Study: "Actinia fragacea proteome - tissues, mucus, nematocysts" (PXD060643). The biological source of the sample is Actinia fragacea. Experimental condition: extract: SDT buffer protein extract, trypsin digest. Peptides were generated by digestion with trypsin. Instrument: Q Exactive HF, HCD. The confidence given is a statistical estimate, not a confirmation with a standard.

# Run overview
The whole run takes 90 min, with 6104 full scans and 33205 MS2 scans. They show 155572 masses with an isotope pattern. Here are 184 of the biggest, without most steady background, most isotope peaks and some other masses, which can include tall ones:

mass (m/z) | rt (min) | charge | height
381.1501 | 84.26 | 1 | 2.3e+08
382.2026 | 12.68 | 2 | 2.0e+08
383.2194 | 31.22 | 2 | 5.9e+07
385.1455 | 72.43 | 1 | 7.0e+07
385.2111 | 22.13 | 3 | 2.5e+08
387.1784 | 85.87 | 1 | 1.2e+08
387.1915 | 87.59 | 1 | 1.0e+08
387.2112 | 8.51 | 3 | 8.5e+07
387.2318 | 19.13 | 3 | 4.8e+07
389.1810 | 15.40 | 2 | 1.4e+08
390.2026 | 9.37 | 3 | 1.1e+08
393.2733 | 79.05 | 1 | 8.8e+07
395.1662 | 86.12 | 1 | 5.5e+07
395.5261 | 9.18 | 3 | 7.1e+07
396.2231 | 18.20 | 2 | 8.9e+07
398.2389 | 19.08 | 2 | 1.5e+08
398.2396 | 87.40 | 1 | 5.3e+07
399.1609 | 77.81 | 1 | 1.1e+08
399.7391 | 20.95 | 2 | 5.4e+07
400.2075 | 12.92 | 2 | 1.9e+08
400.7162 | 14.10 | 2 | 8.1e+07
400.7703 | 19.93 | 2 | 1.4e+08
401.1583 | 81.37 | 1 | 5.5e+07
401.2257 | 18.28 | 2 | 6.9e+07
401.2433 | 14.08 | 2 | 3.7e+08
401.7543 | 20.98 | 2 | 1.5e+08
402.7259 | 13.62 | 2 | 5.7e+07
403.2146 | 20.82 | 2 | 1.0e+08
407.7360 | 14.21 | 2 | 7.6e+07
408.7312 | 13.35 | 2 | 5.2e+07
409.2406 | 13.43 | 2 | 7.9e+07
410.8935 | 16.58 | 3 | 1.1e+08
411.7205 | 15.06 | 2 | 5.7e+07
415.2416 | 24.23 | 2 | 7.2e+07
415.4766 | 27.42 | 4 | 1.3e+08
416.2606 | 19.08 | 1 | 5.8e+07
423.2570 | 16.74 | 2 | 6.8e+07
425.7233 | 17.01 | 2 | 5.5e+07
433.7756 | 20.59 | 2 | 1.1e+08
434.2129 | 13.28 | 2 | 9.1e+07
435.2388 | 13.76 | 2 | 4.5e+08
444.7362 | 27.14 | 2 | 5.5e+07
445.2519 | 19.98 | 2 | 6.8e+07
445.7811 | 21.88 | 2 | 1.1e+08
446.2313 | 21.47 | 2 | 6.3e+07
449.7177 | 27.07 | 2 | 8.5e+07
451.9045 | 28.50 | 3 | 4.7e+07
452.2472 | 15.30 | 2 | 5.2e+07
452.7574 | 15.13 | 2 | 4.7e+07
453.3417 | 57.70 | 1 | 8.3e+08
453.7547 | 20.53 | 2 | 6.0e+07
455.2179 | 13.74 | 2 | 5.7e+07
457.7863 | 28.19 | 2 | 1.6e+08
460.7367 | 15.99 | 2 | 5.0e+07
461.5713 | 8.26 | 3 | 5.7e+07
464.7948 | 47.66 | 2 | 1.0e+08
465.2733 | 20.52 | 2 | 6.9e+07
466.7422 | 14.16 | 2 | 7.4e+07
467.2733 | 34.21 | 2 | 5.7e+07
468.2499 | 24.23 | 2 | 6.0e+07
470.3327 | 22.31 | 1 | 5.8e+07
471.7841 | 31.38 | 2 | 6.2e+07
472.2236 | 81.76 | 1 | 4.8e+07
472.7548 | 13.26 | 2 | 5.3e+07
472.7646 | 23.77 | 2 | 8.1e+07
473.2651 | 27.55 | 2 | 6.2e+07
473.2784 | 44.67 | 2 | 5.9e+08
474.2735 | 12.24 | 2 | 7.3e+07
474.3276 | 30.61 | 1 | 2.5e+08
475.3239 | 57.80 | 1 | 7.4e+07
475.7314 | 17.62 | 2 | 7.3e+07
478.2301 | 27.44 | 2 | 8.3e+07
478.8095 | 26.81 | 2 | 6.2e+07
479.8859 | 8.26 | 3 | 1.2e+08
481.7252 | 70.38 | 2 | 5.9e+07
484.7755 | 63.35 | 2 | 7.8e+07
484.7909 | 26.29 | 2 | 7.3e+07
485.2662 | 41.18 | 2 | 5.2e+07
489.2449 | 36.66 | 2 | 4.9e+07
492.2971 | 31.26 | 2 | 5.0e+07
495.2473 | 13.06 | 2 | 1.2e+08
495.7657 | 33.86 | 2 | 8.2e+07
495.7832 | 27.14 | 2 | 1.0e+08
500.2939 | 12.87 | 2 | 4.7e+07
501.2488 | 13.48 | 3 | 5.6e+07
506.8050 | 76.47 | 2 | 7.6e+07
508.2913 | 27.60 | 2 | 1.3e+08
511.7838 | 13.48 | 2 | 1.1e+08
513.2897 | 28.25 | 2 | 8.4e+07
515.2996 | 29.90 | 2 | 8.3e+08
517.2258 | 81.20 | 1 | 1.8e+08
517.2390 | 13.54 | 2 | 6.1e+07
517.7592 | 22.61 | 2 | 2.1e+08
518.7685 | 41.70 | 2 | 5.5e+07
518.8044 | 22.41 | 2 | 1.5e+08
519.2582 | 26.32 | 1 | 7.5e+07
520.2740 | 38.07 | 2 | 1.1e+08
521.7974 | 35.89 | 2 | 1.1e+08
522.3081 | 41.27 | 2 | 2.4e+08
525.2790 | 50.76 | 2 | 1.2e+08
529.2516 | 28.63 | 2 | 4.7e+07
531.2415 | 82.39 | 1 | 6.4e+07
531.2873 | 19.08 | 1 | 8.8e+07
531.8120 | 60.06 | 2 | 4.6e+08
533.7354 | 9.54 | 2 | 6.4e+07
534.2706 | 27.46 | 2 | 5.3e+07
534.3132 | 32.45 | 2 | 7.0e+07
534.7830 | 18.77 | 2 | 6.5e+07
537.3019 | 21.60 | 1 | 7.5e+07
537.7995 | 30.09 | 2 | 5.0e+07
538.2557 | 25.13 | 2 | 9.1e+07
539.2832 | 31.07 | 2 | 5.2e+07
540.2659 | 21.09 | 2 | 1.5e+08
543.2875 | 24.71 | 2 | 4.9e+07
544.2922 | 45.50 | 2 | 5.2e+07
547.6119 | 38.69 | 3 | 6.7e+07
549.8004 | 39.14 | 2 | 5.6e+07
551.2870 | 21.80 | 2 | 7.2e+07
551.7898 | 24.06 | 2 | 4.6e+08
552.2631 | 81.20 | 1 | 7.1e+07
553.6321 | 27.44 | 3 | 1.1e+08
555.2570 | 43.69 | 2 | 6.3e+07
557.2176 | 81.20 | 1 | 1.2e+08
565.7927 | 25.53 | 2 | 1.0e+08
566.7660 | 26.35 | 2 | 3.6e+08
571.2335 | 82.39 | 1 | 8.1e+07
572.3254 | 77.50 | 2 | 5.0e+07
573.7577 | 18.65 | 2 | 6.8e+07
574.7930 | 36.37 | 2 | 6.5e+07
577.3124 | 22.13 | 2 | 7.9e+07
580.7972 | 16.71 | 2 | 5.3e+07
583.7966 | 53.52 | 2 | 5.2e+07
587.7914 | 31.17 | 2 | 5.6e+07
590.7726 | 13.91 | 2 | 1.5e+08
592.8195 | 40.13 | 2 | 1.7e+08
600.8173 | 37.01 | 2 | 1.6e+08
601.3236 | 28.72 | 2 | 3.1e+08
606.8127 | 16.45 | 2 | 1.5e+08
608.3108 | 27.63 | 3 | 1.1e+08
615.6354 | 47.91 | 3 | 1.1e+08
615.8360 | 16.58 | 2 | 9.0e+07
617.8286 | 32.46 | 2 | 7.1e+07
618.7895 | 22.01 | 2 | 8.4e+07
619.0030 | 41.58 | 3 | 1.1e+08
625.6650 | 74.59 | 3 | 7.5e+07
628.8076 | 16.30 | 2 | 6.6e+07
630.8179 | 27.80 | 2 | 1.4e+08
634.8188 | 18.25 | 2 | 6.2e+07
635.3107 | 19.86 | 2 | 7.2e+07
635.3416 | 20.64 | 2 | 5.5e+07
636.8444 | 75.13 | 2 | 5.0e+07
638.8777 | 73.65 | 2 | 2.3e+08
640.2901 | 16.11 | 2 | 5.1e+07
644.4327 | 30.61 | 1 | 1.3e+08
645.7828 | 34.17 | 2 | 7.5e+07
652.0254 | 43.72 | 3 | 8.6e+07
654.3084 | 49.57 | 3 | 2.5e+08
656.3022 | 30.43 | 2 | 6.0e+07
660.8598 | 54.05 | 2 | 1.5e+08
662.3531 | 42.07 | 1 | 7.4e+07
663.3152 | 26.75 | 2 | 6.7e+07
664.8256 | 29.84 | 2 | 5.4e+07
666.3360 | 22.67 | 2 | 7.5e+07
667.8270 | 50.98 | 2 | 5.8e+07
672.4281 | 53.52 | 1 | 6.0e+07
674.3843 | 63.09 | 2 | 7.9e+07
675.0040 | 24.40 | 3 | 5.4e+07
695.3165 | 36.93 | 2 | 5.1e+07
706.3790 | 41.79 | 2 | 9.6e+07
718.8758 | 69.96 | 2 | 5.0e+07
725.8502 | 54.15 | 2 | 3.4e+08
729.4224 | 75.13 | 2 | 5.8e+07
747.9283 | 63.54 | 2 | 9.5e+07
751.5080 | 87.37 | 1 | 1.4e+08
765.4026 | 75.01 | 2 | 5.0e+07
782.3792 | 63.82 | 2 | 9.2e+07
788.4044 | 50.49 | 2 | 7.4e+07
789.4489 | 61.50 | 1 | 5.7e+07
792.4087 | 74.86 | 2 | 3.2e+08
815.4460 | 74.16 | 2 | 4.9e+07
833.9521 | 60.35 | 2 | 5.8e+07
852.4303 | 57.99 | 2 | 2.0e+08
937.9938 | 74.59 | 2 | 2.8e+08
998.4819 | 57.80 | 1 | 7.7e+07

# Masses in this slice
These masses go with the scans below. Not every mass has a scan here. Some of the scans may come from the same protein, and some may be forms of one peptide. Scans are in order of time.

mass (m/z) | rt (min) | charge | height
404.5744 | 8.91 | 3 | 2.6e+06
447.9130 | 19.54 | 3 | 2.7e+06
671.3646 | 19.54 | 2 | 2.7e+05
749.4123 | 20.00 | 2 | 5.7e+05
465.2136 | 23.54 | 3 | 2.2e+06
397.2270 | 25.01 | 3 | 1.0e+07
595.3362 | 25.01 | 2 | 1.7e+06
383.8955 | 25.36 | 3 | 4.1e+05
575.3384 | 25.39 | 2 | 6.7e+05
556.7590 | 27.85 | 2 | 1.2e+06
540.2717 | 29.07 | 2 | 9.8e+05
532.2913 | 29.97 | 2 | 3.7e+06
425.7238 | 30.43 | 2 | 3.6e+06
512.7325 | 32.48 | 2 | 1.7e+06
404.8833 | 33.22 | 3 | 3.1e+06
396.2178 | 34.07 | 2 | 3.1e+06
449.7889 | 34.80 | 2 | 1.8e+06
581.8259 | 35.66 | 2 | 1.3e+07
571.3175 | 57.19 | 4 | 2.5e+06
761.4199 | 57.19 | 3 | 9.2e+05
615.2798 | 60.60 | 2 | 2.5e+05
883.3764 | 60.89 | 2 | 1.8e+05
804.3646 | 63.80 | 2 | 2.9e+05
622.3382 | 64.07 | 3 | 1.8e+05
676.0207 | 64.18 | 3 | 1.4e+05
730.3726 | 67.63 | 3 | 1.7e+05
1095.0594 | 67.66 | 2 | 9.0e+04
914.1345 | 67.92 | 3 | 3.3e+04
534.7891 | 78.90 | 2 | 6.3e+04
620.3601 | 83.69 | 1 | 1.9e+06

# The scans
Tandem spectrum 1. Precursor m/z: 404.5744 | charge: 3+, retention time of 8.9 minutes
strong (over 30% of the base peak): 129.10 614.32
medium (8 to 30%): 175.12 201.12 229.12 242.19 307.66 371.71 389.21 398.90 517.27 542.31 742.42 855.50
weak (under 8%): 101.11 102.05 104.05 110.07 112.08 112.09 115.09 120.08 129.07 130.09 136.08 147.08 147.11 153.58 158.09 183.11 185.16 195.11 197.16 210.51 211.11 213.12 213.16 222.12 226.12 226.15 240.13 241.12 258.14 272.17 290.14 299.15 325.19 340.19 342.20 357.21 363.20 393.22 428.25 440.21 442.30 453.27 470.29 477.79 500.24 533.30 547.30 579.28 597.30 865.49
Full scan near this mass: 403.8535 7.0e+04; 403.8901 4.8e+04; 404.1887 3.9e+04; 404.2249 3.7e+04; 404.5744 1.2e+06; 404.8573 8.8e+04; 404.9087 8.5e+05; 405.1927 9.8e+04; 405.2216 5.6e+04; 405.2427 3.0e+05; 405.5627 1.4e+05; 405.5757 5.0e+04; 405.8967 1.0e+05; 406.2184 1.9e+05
Annotation: y1 = 175.12, y2 = 290.14, y3 = 389.21, y3++ = 195.11, y4 = 517.27, y5 = 614.32, y5++ = 307.66, y6 = 742.42, y6++ = 371.71, y7 = 855.50, y7++ = 428.25, y8++ = 477.79, y9++ = 542.31, b2 = 258.14, b3 = 357.21, b4 = 470.29, y1-NH3 = 158.09, y4-NH3 = 500.24, y5-NH3 = 597.30, y5-NH3++ = 299.15, y6-NH3++ = 363.20, y9-H2O++ = 533.30, b2-H2O = 240.13, b2-NH3 = 241.12, b3-NH3 = 340.19, b4-NH3 = 453.27, a1 = 101.11, a4 = 442.30, p-NH3+++ = 398.90, int. VI-CO = 185.16, int. EV-CO = 201.12, int. EV-H2O = 211.11, int. VI = 213.16, int. PQ = 226.12, int. KP = 226.15, int. EV = 229.12, int. IK = 242.19, int. PQV = 325.19, int. EVI = 342.20, int. PQVD = 440.21, E immonium = 102.05, R-NH3 immonium = 112.09
Top hit: KEVIKPQVDR (prob. 99%)
Protein: Adenosylhomocysteinase (LOC116299112, A0A6P8I4X0, Actinia tenebrosa)

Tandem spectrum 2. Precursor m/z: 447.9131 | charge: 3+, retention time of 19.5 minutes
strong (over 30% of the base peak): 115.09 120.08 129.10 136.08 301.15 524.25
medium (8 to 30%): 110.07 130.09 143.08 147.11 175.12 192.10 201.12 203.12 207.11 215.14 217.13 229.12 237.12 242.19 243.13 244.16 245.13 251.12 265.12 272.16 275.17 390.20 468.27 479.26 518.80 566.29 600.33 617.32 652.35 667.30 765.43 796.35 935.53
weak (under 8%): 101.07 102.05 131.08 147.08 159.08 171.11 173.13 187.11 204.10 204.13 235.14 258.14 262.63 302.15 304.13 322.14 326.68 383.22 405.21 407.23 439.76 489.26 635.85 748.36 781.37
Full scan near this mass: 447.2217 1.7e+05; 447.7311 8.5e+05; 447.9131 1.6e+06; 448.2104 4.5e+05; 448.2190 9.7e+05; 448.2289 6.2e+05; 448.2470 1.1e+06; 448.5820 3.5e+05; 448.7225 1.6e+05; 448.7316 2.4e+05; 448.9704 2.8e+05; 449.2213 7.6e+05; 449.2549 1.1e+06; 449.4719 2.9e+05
Annotation: y1 = 175.12, y4 = 524.25, y4++ = 262.63, y5 = 652.35, y5++ = 326.68, y6 = 765.43, y6++ = 383.22, y7++ = 439.76, y8 = 935.53, y8++ = 468.27, y9++ = 518.80, y10++ = 600.33, y11++ = 635.85, b2 = 143.08, a2 = 115.09, int. TG-CO = 131.08, int. TG = 159.08, int. GL = 171.11, int. YT-CO = 237.12, int. LK = 242.19, int. YT = 265.12, int. TGL = 272.16, int. YTG-H2O = 304.13, int. YTG = 322.14, H immonium = 110.07, Y immonium = 136.08
Top hit: AAYTGLLKPHDR (prob. 99%)
Protein: Serine hydroxymethyltransferase (LOC116295461, A0A6P8HUZ8, Actinia tenebrosa)

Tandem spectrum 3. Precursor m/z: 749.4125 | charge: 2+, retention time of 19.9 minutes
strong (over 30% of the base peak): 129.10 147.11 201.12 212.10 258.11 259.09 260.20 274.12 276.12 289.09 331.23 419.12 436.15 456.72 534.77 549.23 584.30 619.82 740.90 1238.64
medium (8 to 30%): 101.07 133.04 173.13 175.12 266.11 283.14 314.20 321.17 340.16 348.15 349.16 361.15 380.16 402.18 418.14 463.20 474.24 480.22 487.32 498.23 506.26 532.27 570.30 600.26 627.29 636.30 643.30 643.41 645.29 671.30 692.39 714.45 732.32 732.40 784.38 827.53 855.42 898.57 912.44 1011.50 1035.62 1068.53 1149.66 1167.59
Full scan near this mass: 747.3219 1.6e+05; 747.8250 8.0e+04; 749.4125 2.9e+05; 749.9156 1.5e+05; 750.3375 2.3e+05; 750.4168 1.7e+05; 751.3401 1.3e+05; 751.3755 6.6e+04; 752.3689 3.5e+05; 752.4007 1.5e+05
Annotation: y1 = 147.11, y2 = 260.20, y3 = 331.23, y5 = 487.32, y7 = 643.41, y8 = 714.45, y9 = 827.53, y10 = 898.57, y11 = 1035.62, y12 = 1149.66, y14++ = 692.39, b3 = 212.10, b4 = 349.16, b5 = 463.20, b6 = 600.26, b7 = 671.30, b8 = 784.38, b9 = 855.42, b10 = 912.44, b10++ = 456.72, b11 = 1011.50, b11++ = 506.26, b12 = 1068.53, b12++ = 534.77, b13 = 1167.59, b13++ = 584.30, b14 = 1238.64, b14++ = 619.82, y1-H2O = 129.10, y3-NH3 = 314.20, a4 = 321.17, a7 = 643.30, p-NH3++ = 740.90
Top hit: GGPHNHAIAGVGVALK (prob. 99%)
Protein: Serine hydroxymethyltransferase (LOC116295461, A0A6P8HUZ8, Actinia tenebrosa)

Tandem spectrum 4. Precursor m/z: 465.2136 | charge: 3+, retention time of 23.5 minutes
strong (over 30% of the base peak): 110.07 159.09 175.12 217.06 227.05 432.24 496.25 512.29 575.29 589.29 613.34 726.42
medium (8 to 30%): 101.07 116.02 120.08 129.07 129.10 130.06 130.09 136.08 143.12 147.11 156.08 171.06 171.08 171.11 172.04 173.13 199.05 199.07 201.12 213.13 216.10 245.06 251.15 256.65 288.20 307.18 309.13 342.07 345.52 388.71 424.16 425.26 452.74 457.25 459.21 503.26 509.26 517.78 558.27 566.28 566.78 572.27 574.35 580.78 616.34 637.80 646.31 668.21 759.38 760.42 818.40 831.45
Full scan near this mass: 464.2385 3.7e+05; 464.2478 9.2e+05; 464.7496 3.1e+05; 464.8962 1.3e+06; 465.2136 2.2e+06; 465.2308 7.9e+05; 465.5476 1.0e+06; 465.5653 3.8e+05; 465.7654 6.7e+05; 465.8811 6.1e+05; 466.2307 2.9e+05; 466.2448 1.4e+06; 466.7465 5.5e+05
Annotation: none made
Top hit: no confident match

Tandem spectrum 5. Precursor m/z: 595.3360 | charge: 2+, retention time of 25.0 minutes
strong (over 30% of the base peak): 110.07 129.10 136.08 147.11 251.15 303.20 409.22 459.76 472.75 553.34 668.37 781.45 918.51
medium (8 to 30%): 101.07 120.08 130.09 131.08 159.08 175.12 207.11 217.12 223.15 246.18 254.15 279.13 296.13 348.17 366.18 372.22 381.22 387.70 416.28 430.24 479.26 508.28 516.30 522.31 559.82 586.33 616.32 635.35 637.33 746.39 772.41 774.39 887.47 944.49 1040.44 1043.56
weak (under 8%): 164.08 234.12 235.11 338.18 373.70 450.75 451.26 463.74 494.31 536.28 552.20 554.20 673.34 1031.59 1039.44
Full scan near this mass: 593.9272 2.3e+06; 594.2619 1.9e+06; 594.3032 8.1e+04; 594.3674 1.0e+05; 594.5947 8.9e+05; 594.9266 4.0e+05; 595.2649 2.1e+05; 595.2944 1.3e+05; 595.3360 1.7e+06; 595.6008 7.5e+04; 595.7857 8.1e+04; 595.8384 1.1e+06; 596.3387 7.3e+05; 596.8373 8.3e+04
Annotation: y1 = 147.11, y2 = 246.18, y3 = 303.20, y4 = 416.28, y5 = 553.34, y6 = 668.37, y7 = 781.45, y8 = 918.51, y8++ = 459.76, y9 = 1031.59, y9++ = 516.30, y10++ = 559.82, b2 = 159.08, b4 = 409.22, b6 = 637.33, b7 = 774.39, b7++ = 387.70, b8 = 887.47, b9 = 944.49, b9++ = 472.75, b10 = 1043.56, y1-H2O = 129.10, y1-NH3 = 130.09, y8-H2O++ = 450.75, b3-H2O = 254.15, b9-H2O++ = 463.74, a2 = 131.08, a4 = 381.22, a7 = 746.39, p-H2O++ = 586.33, int. LH-CO = 223.15, int. LH = 251.15, int. SLH = 338.18, int. HLD = 366.18, int. LHLD = 479.26, H immonium = 110.07, y8-H2O++ M+1 = 451.26
Top hit: ASLHLDHLGVK (prob. 99%)
Protein: Adenosylhomocysteinase (LOC116299112, A0A6P8I4X0, Actinia tenebrosa)

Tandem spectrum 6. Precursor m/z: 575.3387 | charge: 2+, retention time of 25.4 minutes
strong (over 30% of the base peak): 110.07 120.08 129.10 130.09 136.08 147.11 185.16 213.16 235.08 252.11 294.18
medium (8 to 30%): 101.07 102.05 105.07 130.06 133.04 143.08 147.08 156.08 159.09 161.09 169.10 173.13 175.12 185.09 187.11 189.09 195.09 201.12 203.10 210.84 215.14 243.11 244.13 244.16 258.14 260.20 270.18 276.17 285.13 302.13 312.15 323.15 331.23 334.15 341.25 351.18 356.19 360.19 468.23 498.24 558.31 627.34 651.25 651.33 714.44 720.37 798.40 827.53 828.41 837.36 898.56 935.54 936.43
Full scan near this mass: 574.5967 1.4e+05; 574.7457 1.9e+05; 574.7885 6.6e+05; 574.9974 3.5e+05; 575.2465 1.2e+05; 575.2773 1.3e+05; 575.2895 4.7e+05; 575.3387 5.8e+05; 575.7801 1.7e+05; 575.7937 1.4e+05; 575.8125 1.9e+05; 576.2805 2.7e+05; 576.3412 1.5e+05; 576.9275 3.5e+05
Compared with scan 3, the neutral mass is about 348.15 Da lighter. The peaks in common include scan 3's y1, y2, y3, y8, y9 and y10. Moved by the same mass: that scan's b6 to 252.11 (b2 here), b7 to 323.15 (b3 here), b12 to 720.37 (b8 here).
Annotation: y1 = 147.11, y2 = 260.20, y3 = 331.23, y8 = 714.44, y9 = 827.53, y10 = 898.56, b2 = 252.11, b3 = 323.15, b8 = 720.37, y1-H2O = 129.10, y1-NH3 = 130.09, b2-NH3 = 235.08, H immonium = 110.07
Top hit: NHAIAGVGVALK (prob. 99%)
Protein: Serine hydroxymethyltransferase (LOC116295461, A0A6P8HUZ8, Actinia tenebrosa)

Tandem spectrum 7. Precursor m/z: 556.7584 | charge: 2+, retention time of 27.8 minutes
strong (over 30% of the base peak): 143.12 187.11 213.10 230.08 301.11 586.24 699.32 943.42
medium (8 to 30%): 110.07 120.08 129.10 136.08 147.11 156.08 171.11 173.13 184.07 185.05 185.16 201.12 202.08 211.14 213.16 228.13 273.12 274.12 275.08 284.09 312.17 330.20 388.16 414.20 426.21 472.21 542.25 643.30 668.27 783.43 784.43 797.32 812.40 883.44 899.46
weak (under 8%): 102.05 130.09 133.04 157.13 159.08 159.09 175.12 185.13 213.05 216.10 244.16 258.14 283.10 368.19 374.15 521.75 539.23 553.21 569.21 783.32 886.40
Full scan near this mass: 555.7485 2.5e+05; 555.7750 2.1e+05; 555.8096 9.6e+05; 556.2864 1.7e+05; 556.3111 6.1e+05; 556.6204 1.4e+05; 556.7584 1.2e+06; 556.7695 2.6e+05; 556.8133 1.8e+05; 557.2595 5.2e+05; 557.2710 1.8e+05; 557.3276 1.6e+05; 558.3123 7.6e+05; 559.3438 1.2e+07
Annotation: y1 = 156.08, y2 = 213.10, y3 = 312.17, y4 = 426.21, y5 = 586.24, y6 = 699.32, y7 = 812.40, y8 = 883.44, b2 = 230.08, b3 = 301.11, b4 = 414.20, y5-NH3 = 569.21, b2-NH3 = 213.05, b3-H2O = 283.10, b3-NH3 = 284.09, a2 = 202.08, a3 = 273.12, int. AI-CO = 157.13, int. AI = 185.13, int. IC(cam) = 274.12, int. C(cam)N = 275.08, int. C(cam)NV = 374.15, int. IC(cam)N = 388.16, H immonium = 110.07, C(cam) immonium = 133.04
Top hit: NDAIIC(cam)NVGH (prob. 99%)
Protein: Adenosylhomocysteinase (LOC116299112, A0A6P8I4X0, Actinia tenebrosa)

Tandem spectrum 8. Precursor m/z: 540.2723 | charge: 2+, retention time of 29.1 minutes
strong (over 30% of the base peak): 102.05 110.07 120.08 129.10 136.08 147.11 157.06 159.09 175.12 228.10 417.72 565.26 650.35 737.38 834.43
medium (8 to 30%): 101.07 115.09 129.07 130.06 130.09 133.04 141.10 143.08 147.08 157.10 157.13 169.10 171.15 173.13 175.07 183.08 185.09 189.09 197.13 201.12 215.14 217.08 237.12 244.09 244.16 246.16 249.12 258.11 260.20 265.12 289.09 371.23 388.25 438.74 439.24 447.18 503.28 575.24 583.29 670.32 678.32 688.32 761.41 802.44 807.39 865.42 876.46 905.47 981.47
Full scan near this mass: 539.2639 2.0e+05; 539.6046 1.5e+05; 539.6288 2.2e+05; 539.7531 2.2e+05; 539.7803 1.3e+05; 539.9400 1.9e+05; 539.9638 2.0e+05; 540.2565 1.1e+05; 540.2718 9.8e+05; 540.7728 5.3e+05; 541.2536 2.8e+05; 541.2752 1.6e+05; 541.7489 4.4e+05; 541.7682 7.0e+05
Annotation: y1 = 147.11, y2 = 260.20, y3 = 388.25, y4 = 503.28, y5 = 650.35, y6 = 737.38, y7 = 834.43, y7++ = 417.72, y8 = 905.47, b2 = 175.07, y1-H2O = 129.10, y1-NH3 = 130.09, y3-NH3 = 371.23, b2-H2O = 157.06, b3-H2O = 228.10, a2 = 147.08, int. AP-CO = 141.10, int. PS-CO = 157.10, int. AP = 169.10, int. PS = 185.09, int. DQ = 244.09, int. PSFD = 447.18, int. PSFDQ = 575.24, int. PSFDQI = 688.32, Q immonium = 101.07, F immonium = 120.08
Top hit: SSAPSFDQIK (prob. 99%)
Protein: ATP-dependent Clp protease proteolytic subunit (LOC116299138, A0A6P8I8R2, Actinia tenebrosa)

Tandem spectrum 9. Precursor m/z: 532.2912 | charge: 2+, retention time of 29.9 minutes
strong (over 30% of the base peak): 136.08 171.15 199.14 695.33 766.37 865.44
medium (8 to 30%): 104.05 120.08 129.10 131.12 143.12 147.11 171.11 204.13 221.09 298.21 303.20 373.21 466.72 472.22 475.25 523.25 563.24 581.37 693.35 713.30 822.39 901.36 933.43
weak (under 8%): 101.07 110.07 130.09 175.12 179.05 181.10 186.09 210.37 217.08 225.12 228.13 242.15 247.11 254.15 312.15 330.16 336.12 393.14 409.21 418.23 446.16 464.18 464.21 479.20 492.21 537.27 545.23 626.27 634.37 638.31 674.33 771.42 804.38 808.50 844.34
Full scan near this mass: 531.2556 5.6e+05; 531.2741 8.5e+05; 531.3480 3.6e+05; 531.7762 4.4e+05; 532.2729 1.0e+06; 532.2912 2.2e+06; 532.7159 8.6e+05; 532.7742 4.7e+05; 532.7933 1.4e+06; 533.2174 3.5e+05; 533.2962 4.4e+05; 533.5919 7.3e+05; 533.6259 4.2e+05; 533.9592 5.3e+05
Annotation: y1 = 147.11, y2 = 204.13, y3 = 303.20, y4 = 418.23, y5 = 475.25, y6 = 638.31, y7 = 695.33, y8 = 766.37, y9 = 865.44, b2 = 199.14, b3 = 298.21, y1-H2O = 129.10, y1-NH3 = 130.09, a2 = 171.15, int. VA-CO = 143.12, int. VA = 171.11, int. GY = 221.09, int. VAG = 228.13, int. YGD = 336.12, int. GYGD = 393.14, Y immonium = 136.08
Top hit: VVVAGYGDVGK (prob. 99%)
Protein: Adenosylhomocysteinase (LOC116299112, A0A6P8I4X0, Actinia tenebrosa)

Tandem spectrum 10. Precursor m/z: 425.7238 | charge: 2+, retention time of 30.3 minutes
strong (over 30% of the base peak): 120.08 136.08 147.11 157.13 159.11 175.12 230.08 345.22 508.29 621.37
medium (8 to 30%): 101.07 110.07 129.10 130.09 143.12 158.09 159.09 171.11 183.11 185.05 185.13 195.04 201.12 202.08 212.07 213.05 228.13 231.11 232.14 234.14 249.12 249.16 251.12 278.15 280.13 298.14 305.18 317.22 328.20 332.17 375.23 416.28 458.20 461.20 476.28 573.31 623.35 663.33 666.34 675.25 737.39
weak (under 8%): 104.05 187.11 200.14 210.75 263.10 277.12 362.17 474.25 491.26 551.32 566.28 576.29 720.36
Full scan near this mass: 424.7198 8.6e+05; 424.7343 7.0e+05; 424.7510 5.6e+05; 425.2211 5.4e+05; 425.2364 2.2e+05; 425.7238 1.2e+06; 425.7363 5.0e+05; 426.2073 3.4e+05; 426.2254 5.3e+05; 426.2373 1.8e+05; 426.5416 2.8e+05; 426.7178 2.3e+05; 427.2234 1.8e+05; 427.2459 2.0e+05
Annotation: y1 = 175.12, y3 = 345.22, y4 = 508.29, y5 = 621.37, b2 = 230.08, y1-NH3 = 158.09, y3-NH3 = 328.20, y4-NH3 = 491.26, b2-H2O = 212.07, b2-NH3 = 213.05, a2 = 202.08, Y immonium = 136.08
Top hit: DNLYGIR (prob. 95%)
Protein: Adenosylhomocysteinase (LOC116299112, A0A6P8I4X0, Actinia tenebrosa)

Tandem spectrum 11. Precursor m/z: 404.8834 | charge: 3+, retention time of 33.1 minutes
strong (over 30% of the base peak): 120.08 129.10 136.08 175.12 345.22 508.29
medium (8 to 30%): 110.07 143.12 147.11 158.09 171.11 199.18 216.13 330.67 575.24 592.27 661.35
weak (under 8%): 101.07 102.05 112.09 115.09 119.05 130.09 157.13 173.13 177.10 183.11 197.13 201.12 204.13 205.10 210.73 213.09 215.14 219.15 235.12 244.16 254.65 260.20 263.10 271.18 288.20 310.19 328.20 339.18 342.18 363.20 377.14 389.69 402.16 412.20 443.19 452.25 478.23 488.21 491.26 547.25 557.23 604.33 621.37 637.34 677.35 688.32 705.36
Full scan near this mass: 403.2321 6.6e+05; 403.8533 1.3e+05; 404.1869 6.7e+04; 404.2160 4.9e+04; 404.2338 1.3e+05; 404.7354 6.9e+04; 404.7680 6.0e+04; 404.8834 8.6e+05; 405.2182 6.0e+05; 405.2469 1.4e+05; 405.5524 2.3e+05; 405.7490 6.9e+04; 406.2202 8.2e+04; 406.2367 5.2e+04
Compared with scan 10, this peptide measures about 362.20 Da heavier. Recurring here: that scan's y1, y3, y4 and y5. Shifted by that mass: that scan's b2 to 592.27 (b5 here).
Annotation: y1 = 175.12, y2 = 288.20, y3 = 345.22, y4 = 508.29, y4++ = 254.65, y5 = 621.37, b2 = 216.13, b3 = 363.20, b4 = 478.23, b5 = 592.27, b6 = 705.36, y1-NH3 = 158.09, y2-NH3 = 271.18, y3-NH3 = 328.20, y4-NH3 = 491.26, b5-NH3 = 575.24, b6-NH3 = 688.32, int. GI-CO = 143.12, int. GI = 171.11, int. FD = 263.10, int. FDN = 377.14, R-NH3 immonium = 112.09, F immonium = 120.08, Y immonium = 136.08
Top hit: SKFDNLYGIR (prob. 98%)
Protein: Adenosylhomocysteinase (LOC116299112, A0A6P8I4X0, Actinia tenebrosa)

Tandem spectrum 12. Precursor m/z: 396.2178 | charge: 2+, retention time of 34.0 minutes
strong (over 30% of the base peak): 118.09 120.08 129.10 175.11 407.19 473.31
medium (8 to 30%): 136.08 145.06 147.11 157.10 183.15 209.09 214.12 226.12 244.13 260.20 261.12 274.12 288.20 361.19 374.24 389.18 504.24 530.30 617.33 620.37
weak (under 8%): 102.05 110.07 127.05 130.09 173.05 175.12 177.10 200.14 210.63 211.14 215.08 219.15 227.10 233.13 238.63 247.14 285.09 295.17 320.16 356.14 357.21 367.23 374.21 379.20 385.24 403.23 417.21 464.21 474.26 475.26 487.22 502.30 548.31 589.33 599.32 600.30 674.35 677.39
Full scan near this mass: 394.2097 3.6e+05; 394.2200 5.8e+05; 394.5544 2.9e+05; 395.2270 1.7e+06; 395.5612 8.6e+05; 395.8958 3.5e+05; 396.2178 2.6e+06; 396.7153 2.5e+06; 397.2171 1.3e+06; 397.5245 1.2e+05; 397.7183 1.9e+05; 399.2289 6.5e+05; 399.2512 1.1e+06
Annotation: y1 = 118.09, y2 = 175.11, y4 = 385.24, y5 = 548.31, b2 = 244.13, b3 = 407.19, b4 = 504.24, b5 = 617.33, b6 = 674.35, y2-H2O = 157.10, y4-H2O = 367.23, b2-H2O = 226.12, b2-NH3 = 227.10, b3-H2O = 389.18, b4-NH3 = 487.22, b5-H2O = 599.32, b5-NH3 = 600.30, a3 = 379.20, a5 = 589.33, int. YPI = 374.21, int. KYPI = 502.30, Y immonium = 136.08
Top hit: DKYPIGV (prob. 95%)
Protein: Adenosylhomocysteinase (LOC116299112, A0A6P8I4X0, Actinia tenebrosa)

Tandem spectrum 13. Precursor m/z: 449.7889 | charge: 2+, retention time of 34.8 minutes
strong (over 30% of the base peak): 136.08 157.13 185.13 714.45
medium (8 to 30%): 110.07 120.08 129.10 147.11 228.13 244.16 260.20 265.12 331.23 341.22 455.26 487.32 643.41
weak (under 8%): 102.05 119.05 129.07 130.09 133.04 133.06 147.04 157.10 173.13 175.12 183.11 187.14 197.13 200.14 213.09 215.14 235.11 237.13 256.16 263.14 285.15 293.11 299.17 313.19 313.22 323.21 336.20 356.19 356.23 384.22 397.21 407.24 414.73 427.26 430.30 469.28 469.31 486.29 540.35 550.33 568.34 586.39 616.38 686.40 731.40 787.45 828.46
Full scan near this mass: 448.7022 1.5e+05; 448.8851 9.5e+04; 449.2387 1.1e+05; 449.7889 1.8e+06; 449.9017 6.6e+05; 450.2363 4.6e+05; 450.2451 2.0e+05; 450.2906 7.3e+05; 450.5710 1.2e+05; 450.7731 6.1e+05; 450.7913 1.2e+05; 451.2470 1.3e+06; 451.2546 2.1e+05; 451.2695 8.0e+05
Against scan 6, this peptide measures about 251.10 Da lighter. Shared peaks include scan 6's y1, y2, y3 and y8. Shifted by that mass: that scan's b8 to 469.28 (b6 here).
Annotation: y1 = 147.11, y2 = 260.20, y3 = 331.23, y4 = 430.30, y5 = 487.32, y5++ = 244.16, y6 = 586.39, y7 = 643.41, y8 = 714.45, b2 = 185.13, b3 = 256.16, b4 = 313.19, b6 = 469.28, b7 = 568.34, y1-H2O = 129.10, y1-NH3 = 130.09, y3-H2O = 313.22, b7-H2O = 550.33, a2 = 157.13, a7 = 540.35, int. AG = 129.07, int. GV = 157.10, int. AGV = 228.13, int. AGVG = 285.15, int. IAGV = 341.22
Top hit: AIAGVGVALK (prob. 99%)
Protein: Serine hydroxymethyltransferase (LOC116295461, A0A6P8HUZ8, Actinia tenebrosa)

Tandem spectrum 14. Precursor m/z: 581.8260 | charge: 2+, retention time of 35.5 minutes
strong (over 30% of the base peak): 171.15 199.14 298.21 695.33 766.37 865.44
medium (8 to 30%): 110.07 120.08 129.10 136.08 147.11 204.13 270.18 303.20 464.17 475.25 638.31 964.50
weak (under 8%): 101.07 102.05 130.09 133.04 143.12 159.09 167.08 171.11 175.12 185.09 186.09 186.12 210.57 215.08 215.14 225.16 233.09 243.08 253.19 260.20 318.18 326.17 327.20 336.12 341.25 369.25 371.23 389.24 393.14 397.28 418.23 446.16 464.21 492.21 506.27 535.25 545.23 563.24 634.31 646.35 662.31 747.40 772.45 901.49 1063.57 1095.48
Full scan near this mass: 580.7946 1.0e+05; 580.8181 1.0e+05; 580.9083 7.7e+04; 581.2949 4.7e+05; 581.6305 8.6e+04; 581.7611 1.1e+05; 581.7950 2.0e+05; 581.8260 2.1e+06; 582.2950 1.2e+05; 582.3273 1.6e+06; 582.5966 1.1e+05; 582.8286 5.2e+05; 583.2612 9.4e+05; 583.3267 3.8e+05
Against scan 9, this peptide measures about 99.07 Da heavier. The peaks in common include scan 9's y2, y3, y4, y5, y6, y7, y8 and y9.
Annotation: y1 = 147.11, y2 = 204.13, y3 = 303.20, y4 = 418.23, y5 = 475.25, y6 = 638.31, y7 = 695.33, y8 = 766.37, y9 = 865.44, y10 = 964.50, y11 = 1063.57, b2 = 199.14, b3 = 298.21, b4 = 397.28, y1-H2O = 129.10, y1-NH3 = 130.09, y2-H2O = 186.12, a2 = 171.15, int. VA-CO = 143.12, int. VA = 171.11, int. VVA = 270.18, int. VVAG = 327.20, int. YGD = 336.12, int. VVVA = 369.25, int. GYGD = 393.14, Y immonium = 136.08
Top hit: VVVVAGYGDVGK (prob. 99%)
Protein: Adenosylhomocysteinase (LOC116299112, A0A6P8I4X0, Actinia tenebrosa)

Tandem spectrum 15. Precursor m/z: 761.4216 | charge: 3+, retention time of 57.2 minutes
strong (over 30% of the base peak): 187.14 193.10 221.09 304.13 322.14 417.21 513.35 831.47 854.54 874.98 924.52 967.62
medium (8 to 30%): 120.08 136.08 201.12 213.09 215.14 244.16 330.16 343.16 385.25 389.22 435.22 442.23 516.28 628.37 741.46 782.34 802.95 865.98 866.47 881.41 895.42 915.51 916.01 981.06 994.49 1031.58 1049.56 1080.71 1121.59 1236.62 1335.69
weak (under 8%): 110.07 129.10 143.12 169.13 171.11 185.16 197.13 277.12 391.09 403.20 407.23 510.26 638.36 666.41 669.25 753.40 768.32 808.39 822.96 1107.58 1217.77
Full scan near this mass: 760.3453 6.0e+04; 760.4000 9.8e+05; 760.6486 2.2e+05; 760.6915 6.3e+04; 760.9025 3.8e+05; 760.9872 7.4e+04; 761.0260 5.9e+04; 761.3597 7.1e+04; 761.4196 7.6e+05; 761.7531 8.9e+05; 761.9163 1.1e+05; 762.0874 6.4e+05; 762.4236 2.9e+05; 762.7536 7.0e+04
Annotation: y2 = 244.16, y4 = 513.35, y5 = 628.37, y6 = 741.46, y7 = 854.54, y8 = 967.62, y9 = 1080.71, y10 = 1217.77, y11++ = 666.41, y14++ = 802.95, y15++ = 831.47, y16++ = 874.98, y17++ = 924.52, y18++ = 981.06, y19++ = 1031.58, b2 = 221.09, b3 = 322.14, b4 = 435.22, y1-H2O = 129.10, y15-NH3++ = 822.96, y16-H2O++ = 865.98, y16-NH3++ = 866.47, y17-H2O++ = 915.51, y17-NH3++ = 916.01, b3-H2O = 304.13, b4-H2O = 417.21, b5-H2O = 516.28, a2 = 193.10, a4 = 407.23, int. TI-CO = 187.14, int. TI-H2O = 197.13, int. TI = 215.14, H immonium = 110.07, Y immonium = 136.08
Top hit: GYTIVSGGTDNHLILLDLRPK (prob. 99%)
Protein: Serine hydroxymethyltransferase (LOC116295461, A0A6P8HUZ8, Actinia tenebrosa)

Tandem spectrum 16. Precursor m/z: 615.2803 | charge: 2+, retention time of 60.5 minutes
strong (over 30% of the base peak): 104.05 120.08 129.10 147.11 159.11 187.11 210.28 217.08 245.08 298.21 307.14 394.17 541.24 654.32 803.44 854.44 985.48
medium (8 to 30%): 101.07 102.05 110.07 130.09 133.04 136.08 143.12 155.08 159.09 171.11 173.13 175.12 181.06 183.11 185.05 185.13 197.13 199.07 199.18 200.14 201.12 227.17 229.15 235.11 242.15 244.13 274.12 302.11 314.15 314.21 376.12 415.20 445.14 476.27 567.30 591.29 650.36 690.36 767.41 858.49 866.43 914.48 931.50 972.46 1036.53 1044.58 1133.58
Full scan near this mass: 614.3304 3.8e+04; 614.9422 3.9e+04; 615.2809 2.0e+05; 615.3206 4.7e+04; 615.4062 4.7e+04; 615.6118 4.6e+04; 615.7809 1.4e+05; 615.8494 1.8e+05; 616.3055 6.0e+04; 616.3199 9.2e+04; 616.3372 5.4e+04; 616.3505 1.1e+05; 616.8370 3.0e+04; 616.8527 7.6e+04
Annotation: y1 = 147.11, y2 = 307.14, y3 = 394.17, y4 = 541.24, y5 = 654.32, y6 = 767.41, y7 = 854.44, y8 = 985.48, b2 = 245.08, b3 = 376.12, y1-H2O = 129.10, y1-NH3 = 130.09, b4-H2O = 445.14, a2 = 217.08, int. SL-CO = 173.13, int. SL-H2O = 183.11, int. LL-CO = 199.18, int. SL = 201.12, int. LL = 227.17, int. FS = 235.11, int. SLL = 314.21, E immonium = 102.05, M immonium = 104.05, F immonium = 120.08, C(cam) immonium = 133.04
Top hit: DEMSLLFSC(cam)K (prob. 99%)
Protein: Calbindin-32-like isoform X1 (LOC116306424, A0A6P8J2P9, Actinia tenebrosa)

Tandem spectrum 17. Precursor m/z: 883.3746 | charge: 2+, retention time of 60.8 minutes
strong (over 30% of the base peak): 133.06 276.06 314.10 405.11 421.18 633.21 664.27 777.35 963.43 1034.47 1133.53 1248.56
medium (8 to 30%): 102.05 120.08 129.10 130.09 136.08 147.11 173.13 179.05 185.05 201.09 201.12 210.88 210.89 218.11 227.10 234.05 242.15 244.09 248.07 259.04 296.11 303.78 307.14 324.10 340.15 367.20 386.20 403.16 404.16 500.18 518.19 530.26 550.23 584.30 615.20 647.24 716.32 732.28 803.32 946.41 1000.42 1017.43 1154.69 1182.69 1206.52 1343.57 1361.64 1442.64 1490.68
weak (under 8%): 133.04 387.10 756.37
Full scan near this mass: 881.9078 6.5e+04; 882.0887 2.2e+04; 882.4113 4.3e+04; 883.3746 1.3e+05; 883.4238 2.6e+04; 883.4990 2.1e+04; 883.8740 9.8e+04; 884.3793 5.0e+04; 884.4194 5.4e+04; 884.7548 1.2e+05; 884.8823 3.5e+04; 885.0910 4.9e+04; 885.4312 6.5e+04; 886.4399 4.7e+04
Annotation: y1 = 147.11, y2 = 307.14, y3 = 421.18, y4 = 550.23, y5 = 664.27, y6 = 777.35, y7 = 963.43, y8 = 1034.47, y9 = 1133.53, y10 = 1248.56, y11 = 1361.64, y12 = 1490.68, b2 = 276.06, b3 = 405.11, b4 = 518.19, b5 = 633.21, b6 = 732.28, b7 = 803.32, y1-H2O = 129.10, y1-NH3 = 130.09, y3-NH3 = 404.16, y5-NH3 = 647.24, y7-NH3 = 946.41, y8-NH3 = 1017.43, b3-H2O = 387.10, b4-H2O = 500.18, b5-H2O = 615.20, a2 = 248.07, int. NE = 244.09, int. C(cam)EI = 403.16, E immonium = 102.05, C(cam) immonium = 133.04
Top hit: DC(cam)EIDVAWLNENC(cam)K (prob. 99%)
Protein: Adenosylhomocysteinase (LOC116299112, A0A6P8I4X0, Actinia tenebrosa)

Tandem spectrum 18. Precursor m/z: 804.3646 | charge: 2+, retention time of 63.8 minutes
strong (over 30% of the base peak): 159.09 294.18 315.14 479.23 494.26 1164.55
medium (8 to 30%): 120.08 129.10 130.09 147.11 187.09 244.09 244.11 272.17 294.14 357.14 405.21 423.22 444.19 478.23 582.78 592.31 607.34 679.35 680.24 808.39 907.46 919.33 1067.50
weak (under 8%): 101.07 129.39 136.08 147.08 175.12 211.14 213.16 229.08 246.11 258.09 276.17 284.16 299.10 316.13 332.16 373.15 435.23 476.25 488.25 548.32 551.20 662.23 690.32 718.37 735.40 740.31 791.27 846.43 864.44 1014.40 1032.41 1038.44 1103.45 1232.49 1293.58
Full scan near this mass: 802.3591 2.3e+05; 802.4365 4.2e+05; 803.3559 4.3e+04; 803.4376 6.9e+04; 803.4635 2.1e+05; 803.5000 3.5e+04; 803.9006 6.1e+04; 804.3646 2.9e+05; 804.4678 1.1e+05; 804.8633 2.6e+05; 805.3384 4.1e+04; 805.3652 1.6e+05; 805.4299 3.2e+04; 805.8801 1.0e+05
Annotation: y1 = 175.12, y2 = 272.17, y3 = 435.23, y4 = 548.32, y5 = 679.35, y6 = 808.39, y7 = 907.46, y8 = 1067.50, y9 = 1164.55, y9++ = 582.78, y10 = 1293.58, b3 = 315.14, b4 = 444.19, a2 = 101.07, int. GWE = 373.15, Y immonium = 136.08, W immonium = 159.09
Top hit: AGWEPC(cam)VEMLYPR (prob. 99%)
Protein: Blue chromoprotein 2 (A0A1D7XF02, Actinia tenebrosa)

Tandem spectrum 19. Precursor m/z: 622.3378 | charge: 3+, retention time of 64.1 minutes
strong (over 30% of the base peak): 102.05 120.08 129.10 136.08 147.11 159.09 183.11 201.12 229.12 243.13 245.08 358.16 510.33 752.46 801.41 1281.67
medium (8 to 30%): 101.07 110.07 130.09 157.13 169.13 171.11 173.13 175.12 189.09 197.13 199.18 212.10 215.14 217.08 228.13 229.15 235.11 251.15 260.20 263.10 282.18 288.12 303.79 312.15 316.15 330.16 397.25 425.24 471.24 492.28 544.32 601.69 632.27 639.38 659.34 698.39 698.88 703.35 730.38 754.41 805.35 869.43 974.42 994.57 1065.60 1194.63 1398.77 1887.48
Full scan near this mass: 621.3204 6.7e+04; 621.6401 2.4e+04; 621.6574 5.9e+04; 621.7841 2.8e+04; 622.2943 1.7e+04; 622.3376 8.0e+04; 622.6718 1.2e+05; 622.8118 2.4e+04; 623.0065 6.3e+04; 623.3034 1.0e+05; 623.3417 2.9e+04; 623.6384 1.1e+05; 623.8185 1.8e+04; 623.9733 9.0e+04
Annotation: y1 = 147.11, y2 = 260.20, y3 = 397.25, y4 = 510.33, y5 = 639.38, y6 = 752.46, y8 = 994.57, y9 = 1065.60, y10 = 1194.63, y11 = 1281.67, b2 = 229.12, b3 = 358.16, b4 = 471.24, y1-H2O = 129.10, y1-NH3 = 130.09, a2 = 201.12, a3 = 330.16, int. SEA = 288.12, Q immonium = 101.07, E immonium = 102.05, H immonium = 110.07
Top hit: LDELLSEANQLELHLK (prob. 99%)
Protein: Uncharacterized protein LOC116288595 (LOC116288595, A0A6P8HF64, Actinia tenebrosa)
Further peaks fit a co-eluting peptide: TDVMPNFYVAADGLQAR/3 at m/z 623.30, with y1 = 175.12, b2 = 217.08, b3 = 316.15, y5 = 544.32, y6 = 659.34, y7 = 730.38, y8 = 801.41, b7 = 805.35

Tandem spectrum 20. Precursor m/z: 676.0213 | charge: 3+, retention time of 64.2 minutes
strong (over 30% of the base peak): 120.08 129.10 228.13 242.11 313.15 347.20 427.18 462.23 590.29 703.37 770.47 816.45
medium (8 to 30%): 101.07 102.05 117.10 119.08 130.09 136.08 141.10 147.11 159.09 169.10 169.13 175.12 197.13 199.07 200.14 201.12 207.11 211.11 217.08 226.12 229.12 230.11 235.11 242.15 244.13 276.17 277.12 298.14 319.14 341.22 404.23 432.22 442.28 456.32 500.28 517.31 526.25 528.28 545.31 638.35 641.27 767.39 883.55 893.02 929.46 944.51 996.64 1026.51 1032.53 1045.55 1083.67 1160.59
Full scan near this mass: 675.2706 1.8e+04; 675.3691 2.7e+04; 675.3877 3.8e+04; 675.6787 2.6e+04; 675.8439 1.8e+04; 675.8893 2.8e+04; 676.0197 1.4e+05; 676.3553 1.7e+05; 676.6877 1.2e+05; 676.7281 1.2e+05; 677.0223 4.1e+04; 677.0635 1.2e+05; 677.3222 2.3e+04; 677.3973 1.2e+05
Annotation: y1 = 175.12, y2 = 276.17, y3 = 347.20, y4 = 462.23, y5 = 590.29, y6 = 703.37, y7 = 816.45, y8 = 944.51, y9 = 1045.55, y10 = 1160.59, b2 = 228.13, b3 = 341.22, b6 = 638.35, b7 = 767.39, b2-NH3 = 211.11, a2 = 200.14, int. PAE = 298.14, int. PAEE = 427.18, int. PAEEV = 526.25, int. PAEEVD = 641.27, Q immonium = 101.07, E immonium = 102.05
Top hit: VQLPAEEVDTQLLQDATR (prob. 99%)
Protein: U6 snRNA-associated Sm-like protein LSm2 (LOC116289196, A0A6P8H6B6, Actinia tenebrosa)

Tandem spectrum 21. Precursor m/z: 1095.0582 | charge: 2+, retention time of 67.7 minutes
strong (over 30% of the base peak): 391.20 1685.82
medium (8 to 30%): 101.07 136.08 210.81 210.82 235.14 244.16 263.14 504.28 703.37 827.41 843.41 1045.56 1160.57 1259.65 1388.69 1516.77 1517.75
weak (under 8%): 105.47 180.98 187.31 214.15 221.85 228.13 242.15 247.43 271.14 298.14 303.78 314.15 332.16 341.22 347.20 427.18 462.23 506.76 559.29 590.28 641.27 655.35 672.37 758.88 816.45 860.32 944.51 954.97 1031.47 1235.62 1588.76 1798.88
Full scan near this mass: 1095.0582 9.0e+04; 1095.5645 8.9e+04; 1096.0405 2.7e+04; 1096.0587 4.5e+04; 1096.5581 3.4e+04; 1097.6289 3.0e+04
Compared with scan 20, this peptide measures about 163.06 Da heavier. The peaks in common include scan 20's y3, y4, y5, y6, y7, y8, y9 and y10. Shifted by that mass: that scan's b2 to 391.20 (b3 here), b3 to 504.28 (b4 here).
Annotation: y3 = 347.20, y4 = 462.23, y5 = 590.28, y6 = 703.37, y7 = 816.45, y8 = 944.51, y9 = 1045.56, y10 = 1160.57, y11 = 1259.65, y12 = 1388.69, y13 = 1517.75, y14 = 1588.76, y15 = 1685.82, y15++ = 843.41, b2 = 263.14, b3 = 391.20, b4 = 504.28, b6 = 672.37, y17-H2O++ = 954.97, b6-NH3 = 655.35, a2 = 235.14, int. QL-CO = 214.15, int. VQ = 228.13, int. QL = 242.15, int. PAE = 298.14, int. VQL = 341.22, int. PAEE = 427.18, int. PAEEVD = 641.27, Q immonium = 101.07, Y immonium = 136.08
Top hit: YVQLPAEEVDTQLLQDATR (prob. 99%)
Protein: U6 snRNA-associated Sm-like protein LSm2 (LOC116289196, A0A6P8H6B6, Actinia tenebrosa)

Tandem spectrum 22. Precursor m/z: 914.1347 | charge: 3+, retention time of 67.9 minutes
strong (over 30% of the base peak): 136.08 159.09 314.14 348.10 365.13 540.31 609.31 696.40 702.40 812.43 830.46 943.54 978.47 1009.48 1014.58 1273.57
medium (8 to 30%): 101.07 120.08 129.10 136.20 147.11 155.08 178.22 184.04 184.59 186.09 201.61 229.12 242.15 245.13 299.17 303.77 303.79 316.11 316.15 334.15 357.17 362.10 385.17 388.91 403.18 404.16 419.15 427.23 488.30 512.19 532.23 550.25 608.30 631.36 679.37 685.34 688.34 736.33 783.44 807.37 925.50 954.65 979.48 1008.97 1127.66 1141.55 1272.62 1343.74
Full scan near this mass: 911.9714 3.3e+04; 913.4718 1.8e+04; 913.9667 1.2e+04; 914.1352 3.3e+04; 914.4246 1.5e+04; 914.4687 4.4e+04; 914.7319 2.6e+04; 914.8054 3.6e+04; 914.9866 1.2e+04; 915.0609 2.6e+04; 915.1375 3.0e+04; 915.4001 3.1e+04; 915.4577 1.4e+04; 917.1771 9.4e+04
Annotation: y1 = 147.11, y5 = 631.36, y6 = 702.40, y7 = 830.46, y8 = 943.54, y9 = 1014.58, y10 = 1127.66, y12 = 1343.74, b2 = 245.13, b5 = 609.31, b10 = 978.47, b11 = 1141.55, b16++ = 807.37, y1-H2O = 129.10, int. GGA = 186.09, Q immonium = 101.07, Y immonium = 136.08
Top hit: IMVHQPSGGAYGQATDIAIQAEEILK (prob. 90%)
Protein: ATP-dependent Clp protease proteolytic subunit (LOC116299138, A0A6P8I8R2, Actinia tenebrosa)

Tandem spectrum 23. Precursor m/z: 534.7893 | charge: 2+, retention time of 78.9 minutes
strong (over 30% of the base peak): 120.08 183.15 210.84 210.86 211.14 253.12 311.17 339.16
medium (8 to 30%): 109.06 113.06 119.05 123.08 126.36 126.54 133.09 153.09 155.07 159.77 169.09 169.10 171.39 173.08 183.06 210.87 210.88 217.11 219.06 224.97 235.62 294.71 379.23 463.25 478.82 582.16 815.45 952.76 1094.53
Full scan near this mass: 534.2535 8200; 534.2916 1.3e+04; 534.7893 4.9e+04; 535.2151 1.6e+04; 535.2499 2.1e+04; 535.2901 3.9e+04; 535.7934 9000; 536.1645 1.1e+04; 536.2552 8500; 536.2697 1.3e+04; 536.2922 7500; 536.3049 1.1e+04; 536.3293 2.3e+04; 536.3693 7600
Annotation: none made
Top hit: no reliable match

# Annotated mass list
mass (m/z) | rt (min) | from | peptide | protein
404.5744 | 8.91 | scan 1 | KEVIKPQVDR | Adenosylhomocysteinase (A0A6P8I4X0)
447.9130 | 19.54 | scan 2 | AAYTGLLKPHDR | Serine hydroxymethyltransferase (A0A6P8HUZ8)
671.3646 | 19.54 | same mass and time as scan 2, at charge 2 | AAYTGLLKPHDR | Serine hydroxymethyltransferase (A0A6P8HUZ8)
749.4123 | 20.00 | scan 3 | GGPHNHAIAGVGVALK | Serine hydroxymethyltransferase (A0A6P8HUZ8)
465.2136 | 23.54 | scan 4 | not assigned | -
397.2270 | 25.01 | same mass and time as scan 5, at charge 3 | ASLHLDHLGVK | Adenosylhomocysteinase (A0A6P8I4X0)
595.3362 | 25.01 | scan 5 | ASLHLDHLGVK | Adenosylhomocysteinase (A0A6P8I4X0)
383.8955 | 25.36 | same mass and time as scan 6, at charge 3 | NHAIAGVGVALK | Serine hydroxymethyltransferase (A0A6P8HUZ8)
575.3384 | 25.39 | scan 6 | NHAIAGVGVALK | Serine hydroxymethyltransferase (A0A6P8HUZ8)
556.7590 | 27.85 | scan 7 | NDAIIC(cam)NVGH | Adenosylhomocysteinase (A0A6P8I4X0)
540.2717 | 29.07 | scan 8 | SSAPSFDQIK | ATP-dependent Clp protease proteolytic subunit (A0A6P8I8R2)
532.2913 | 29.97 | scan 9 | VVVAGYGDVGK | Adenosylhomocysteinase (A0A6P8I4X0)
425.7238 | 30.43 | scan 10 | DNLYGIR | Adenosylhomocysteinase (A0A6P8I4X0)
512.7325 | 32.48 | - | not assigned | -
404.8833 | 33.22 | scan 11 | SKFDNLYGIR | Adenosylhomocysteinase (A0A6P8I4X0)
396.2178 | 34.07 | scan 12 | DKYPIGV | Adenosylhomocysteinase (A0A6P8I4X0)
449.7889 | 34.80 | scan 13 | AIAGVGVALK | Serine hydroxymethyltransferase (A0A6P8HUZ8)
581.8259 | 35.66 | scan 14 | VVVVAGYGDVGK | Adenosylhomocysteinase (A0A6P8I4X0)
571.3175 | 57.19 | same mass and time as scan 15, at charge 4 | GYTIVSGGTDNHLILLDLRPK | Serine hydroxymethyltransferase (A0A6P8HUZ8)
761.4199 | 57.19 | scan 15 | GYTIVSGGTDNHLILLDLRPK | Serine hydroxymethyltransferase (A0A6P8HUZ8)
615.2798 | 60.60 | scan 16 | DEMSLLFSC(cam)K | Calbindin-32-like isoform X1 (A0A6P8J2P9)
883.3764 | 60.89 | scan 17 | DC(cam)EIDVAWLNENC(cam)K | Adenosylhomocysteinase (A0A6P8I4X0)
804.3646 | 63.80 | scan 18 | AGWEPC(cam)VEMLYPR | Blue chromoprotein 2 (A0A1D7XF02)
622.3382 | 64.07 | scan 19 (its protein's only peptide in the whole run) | LDELLSEANQLELHLK | Uncharacterized protein LOC116288595 (A0A6P8HF64) (rests on one peptide)
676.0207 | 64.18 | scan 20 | VQLPAEEVDTQLLQDATR | U6 snRNA-associated Sm-like protein LSm2 (A0A6P8H6B6)
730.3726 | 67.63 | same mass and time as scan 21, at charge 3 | YVQLPAEEVDTQLLQDATR | U6 snRNA-associated Sm-like protein LSm2 (A0A6P8H6B6)
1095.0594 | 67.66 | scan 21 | YVQLPAEEVDTQLLQDATR | U6 snRNA-associated Sm-like protein LSm2 (A0A6P8H6B6)
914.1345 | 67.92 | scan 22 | IMVHQPSGGAYGQATDIAIQAEEILK | ATP-dependent Clp protease proteolytic subunit (A0A6P8I8R2)
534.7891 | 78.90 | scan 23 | not assigned | -
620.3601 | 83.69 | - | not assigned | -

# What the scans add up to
- Scans 1, 5, 7, 9, 10, 11, 12, 14 and 17: 9 peptides of Adenosylhomocysteinase (LOC116299112, A0A6P8I4X0, Actinia tenebrosa). These scans cover residues 190-199, 218-229, 295-304, 306-329, 379-385 and 397-407 of its 434 residues.
- Scans 2, 3, 6, 13 and 15: 5 peptides of Serine hydroxymethyltransferase (LOC116295461, A0A6P8HUZ8, Actinia tenebrosa). These scans cover residues 139-150, 315-330 and 359-379 of its 495 residues.
- Scans 8 and 22: 2 peptides of ATP-dependent Clp protease proteolytic subunit (LOC116299138, A0A6P8I8R2, Actinia tenebrosa). These scans cover residues 142-167 and 213-222 of its 230 residues.
- Scans 20 and 21: 2 peptides of U6 snRNA-associated Sm-like protein LSm2 (LOC116289196, A0A6P8H6B6, Actinia tenebrosa). These scans cover residues 69-87 of its 95 residues.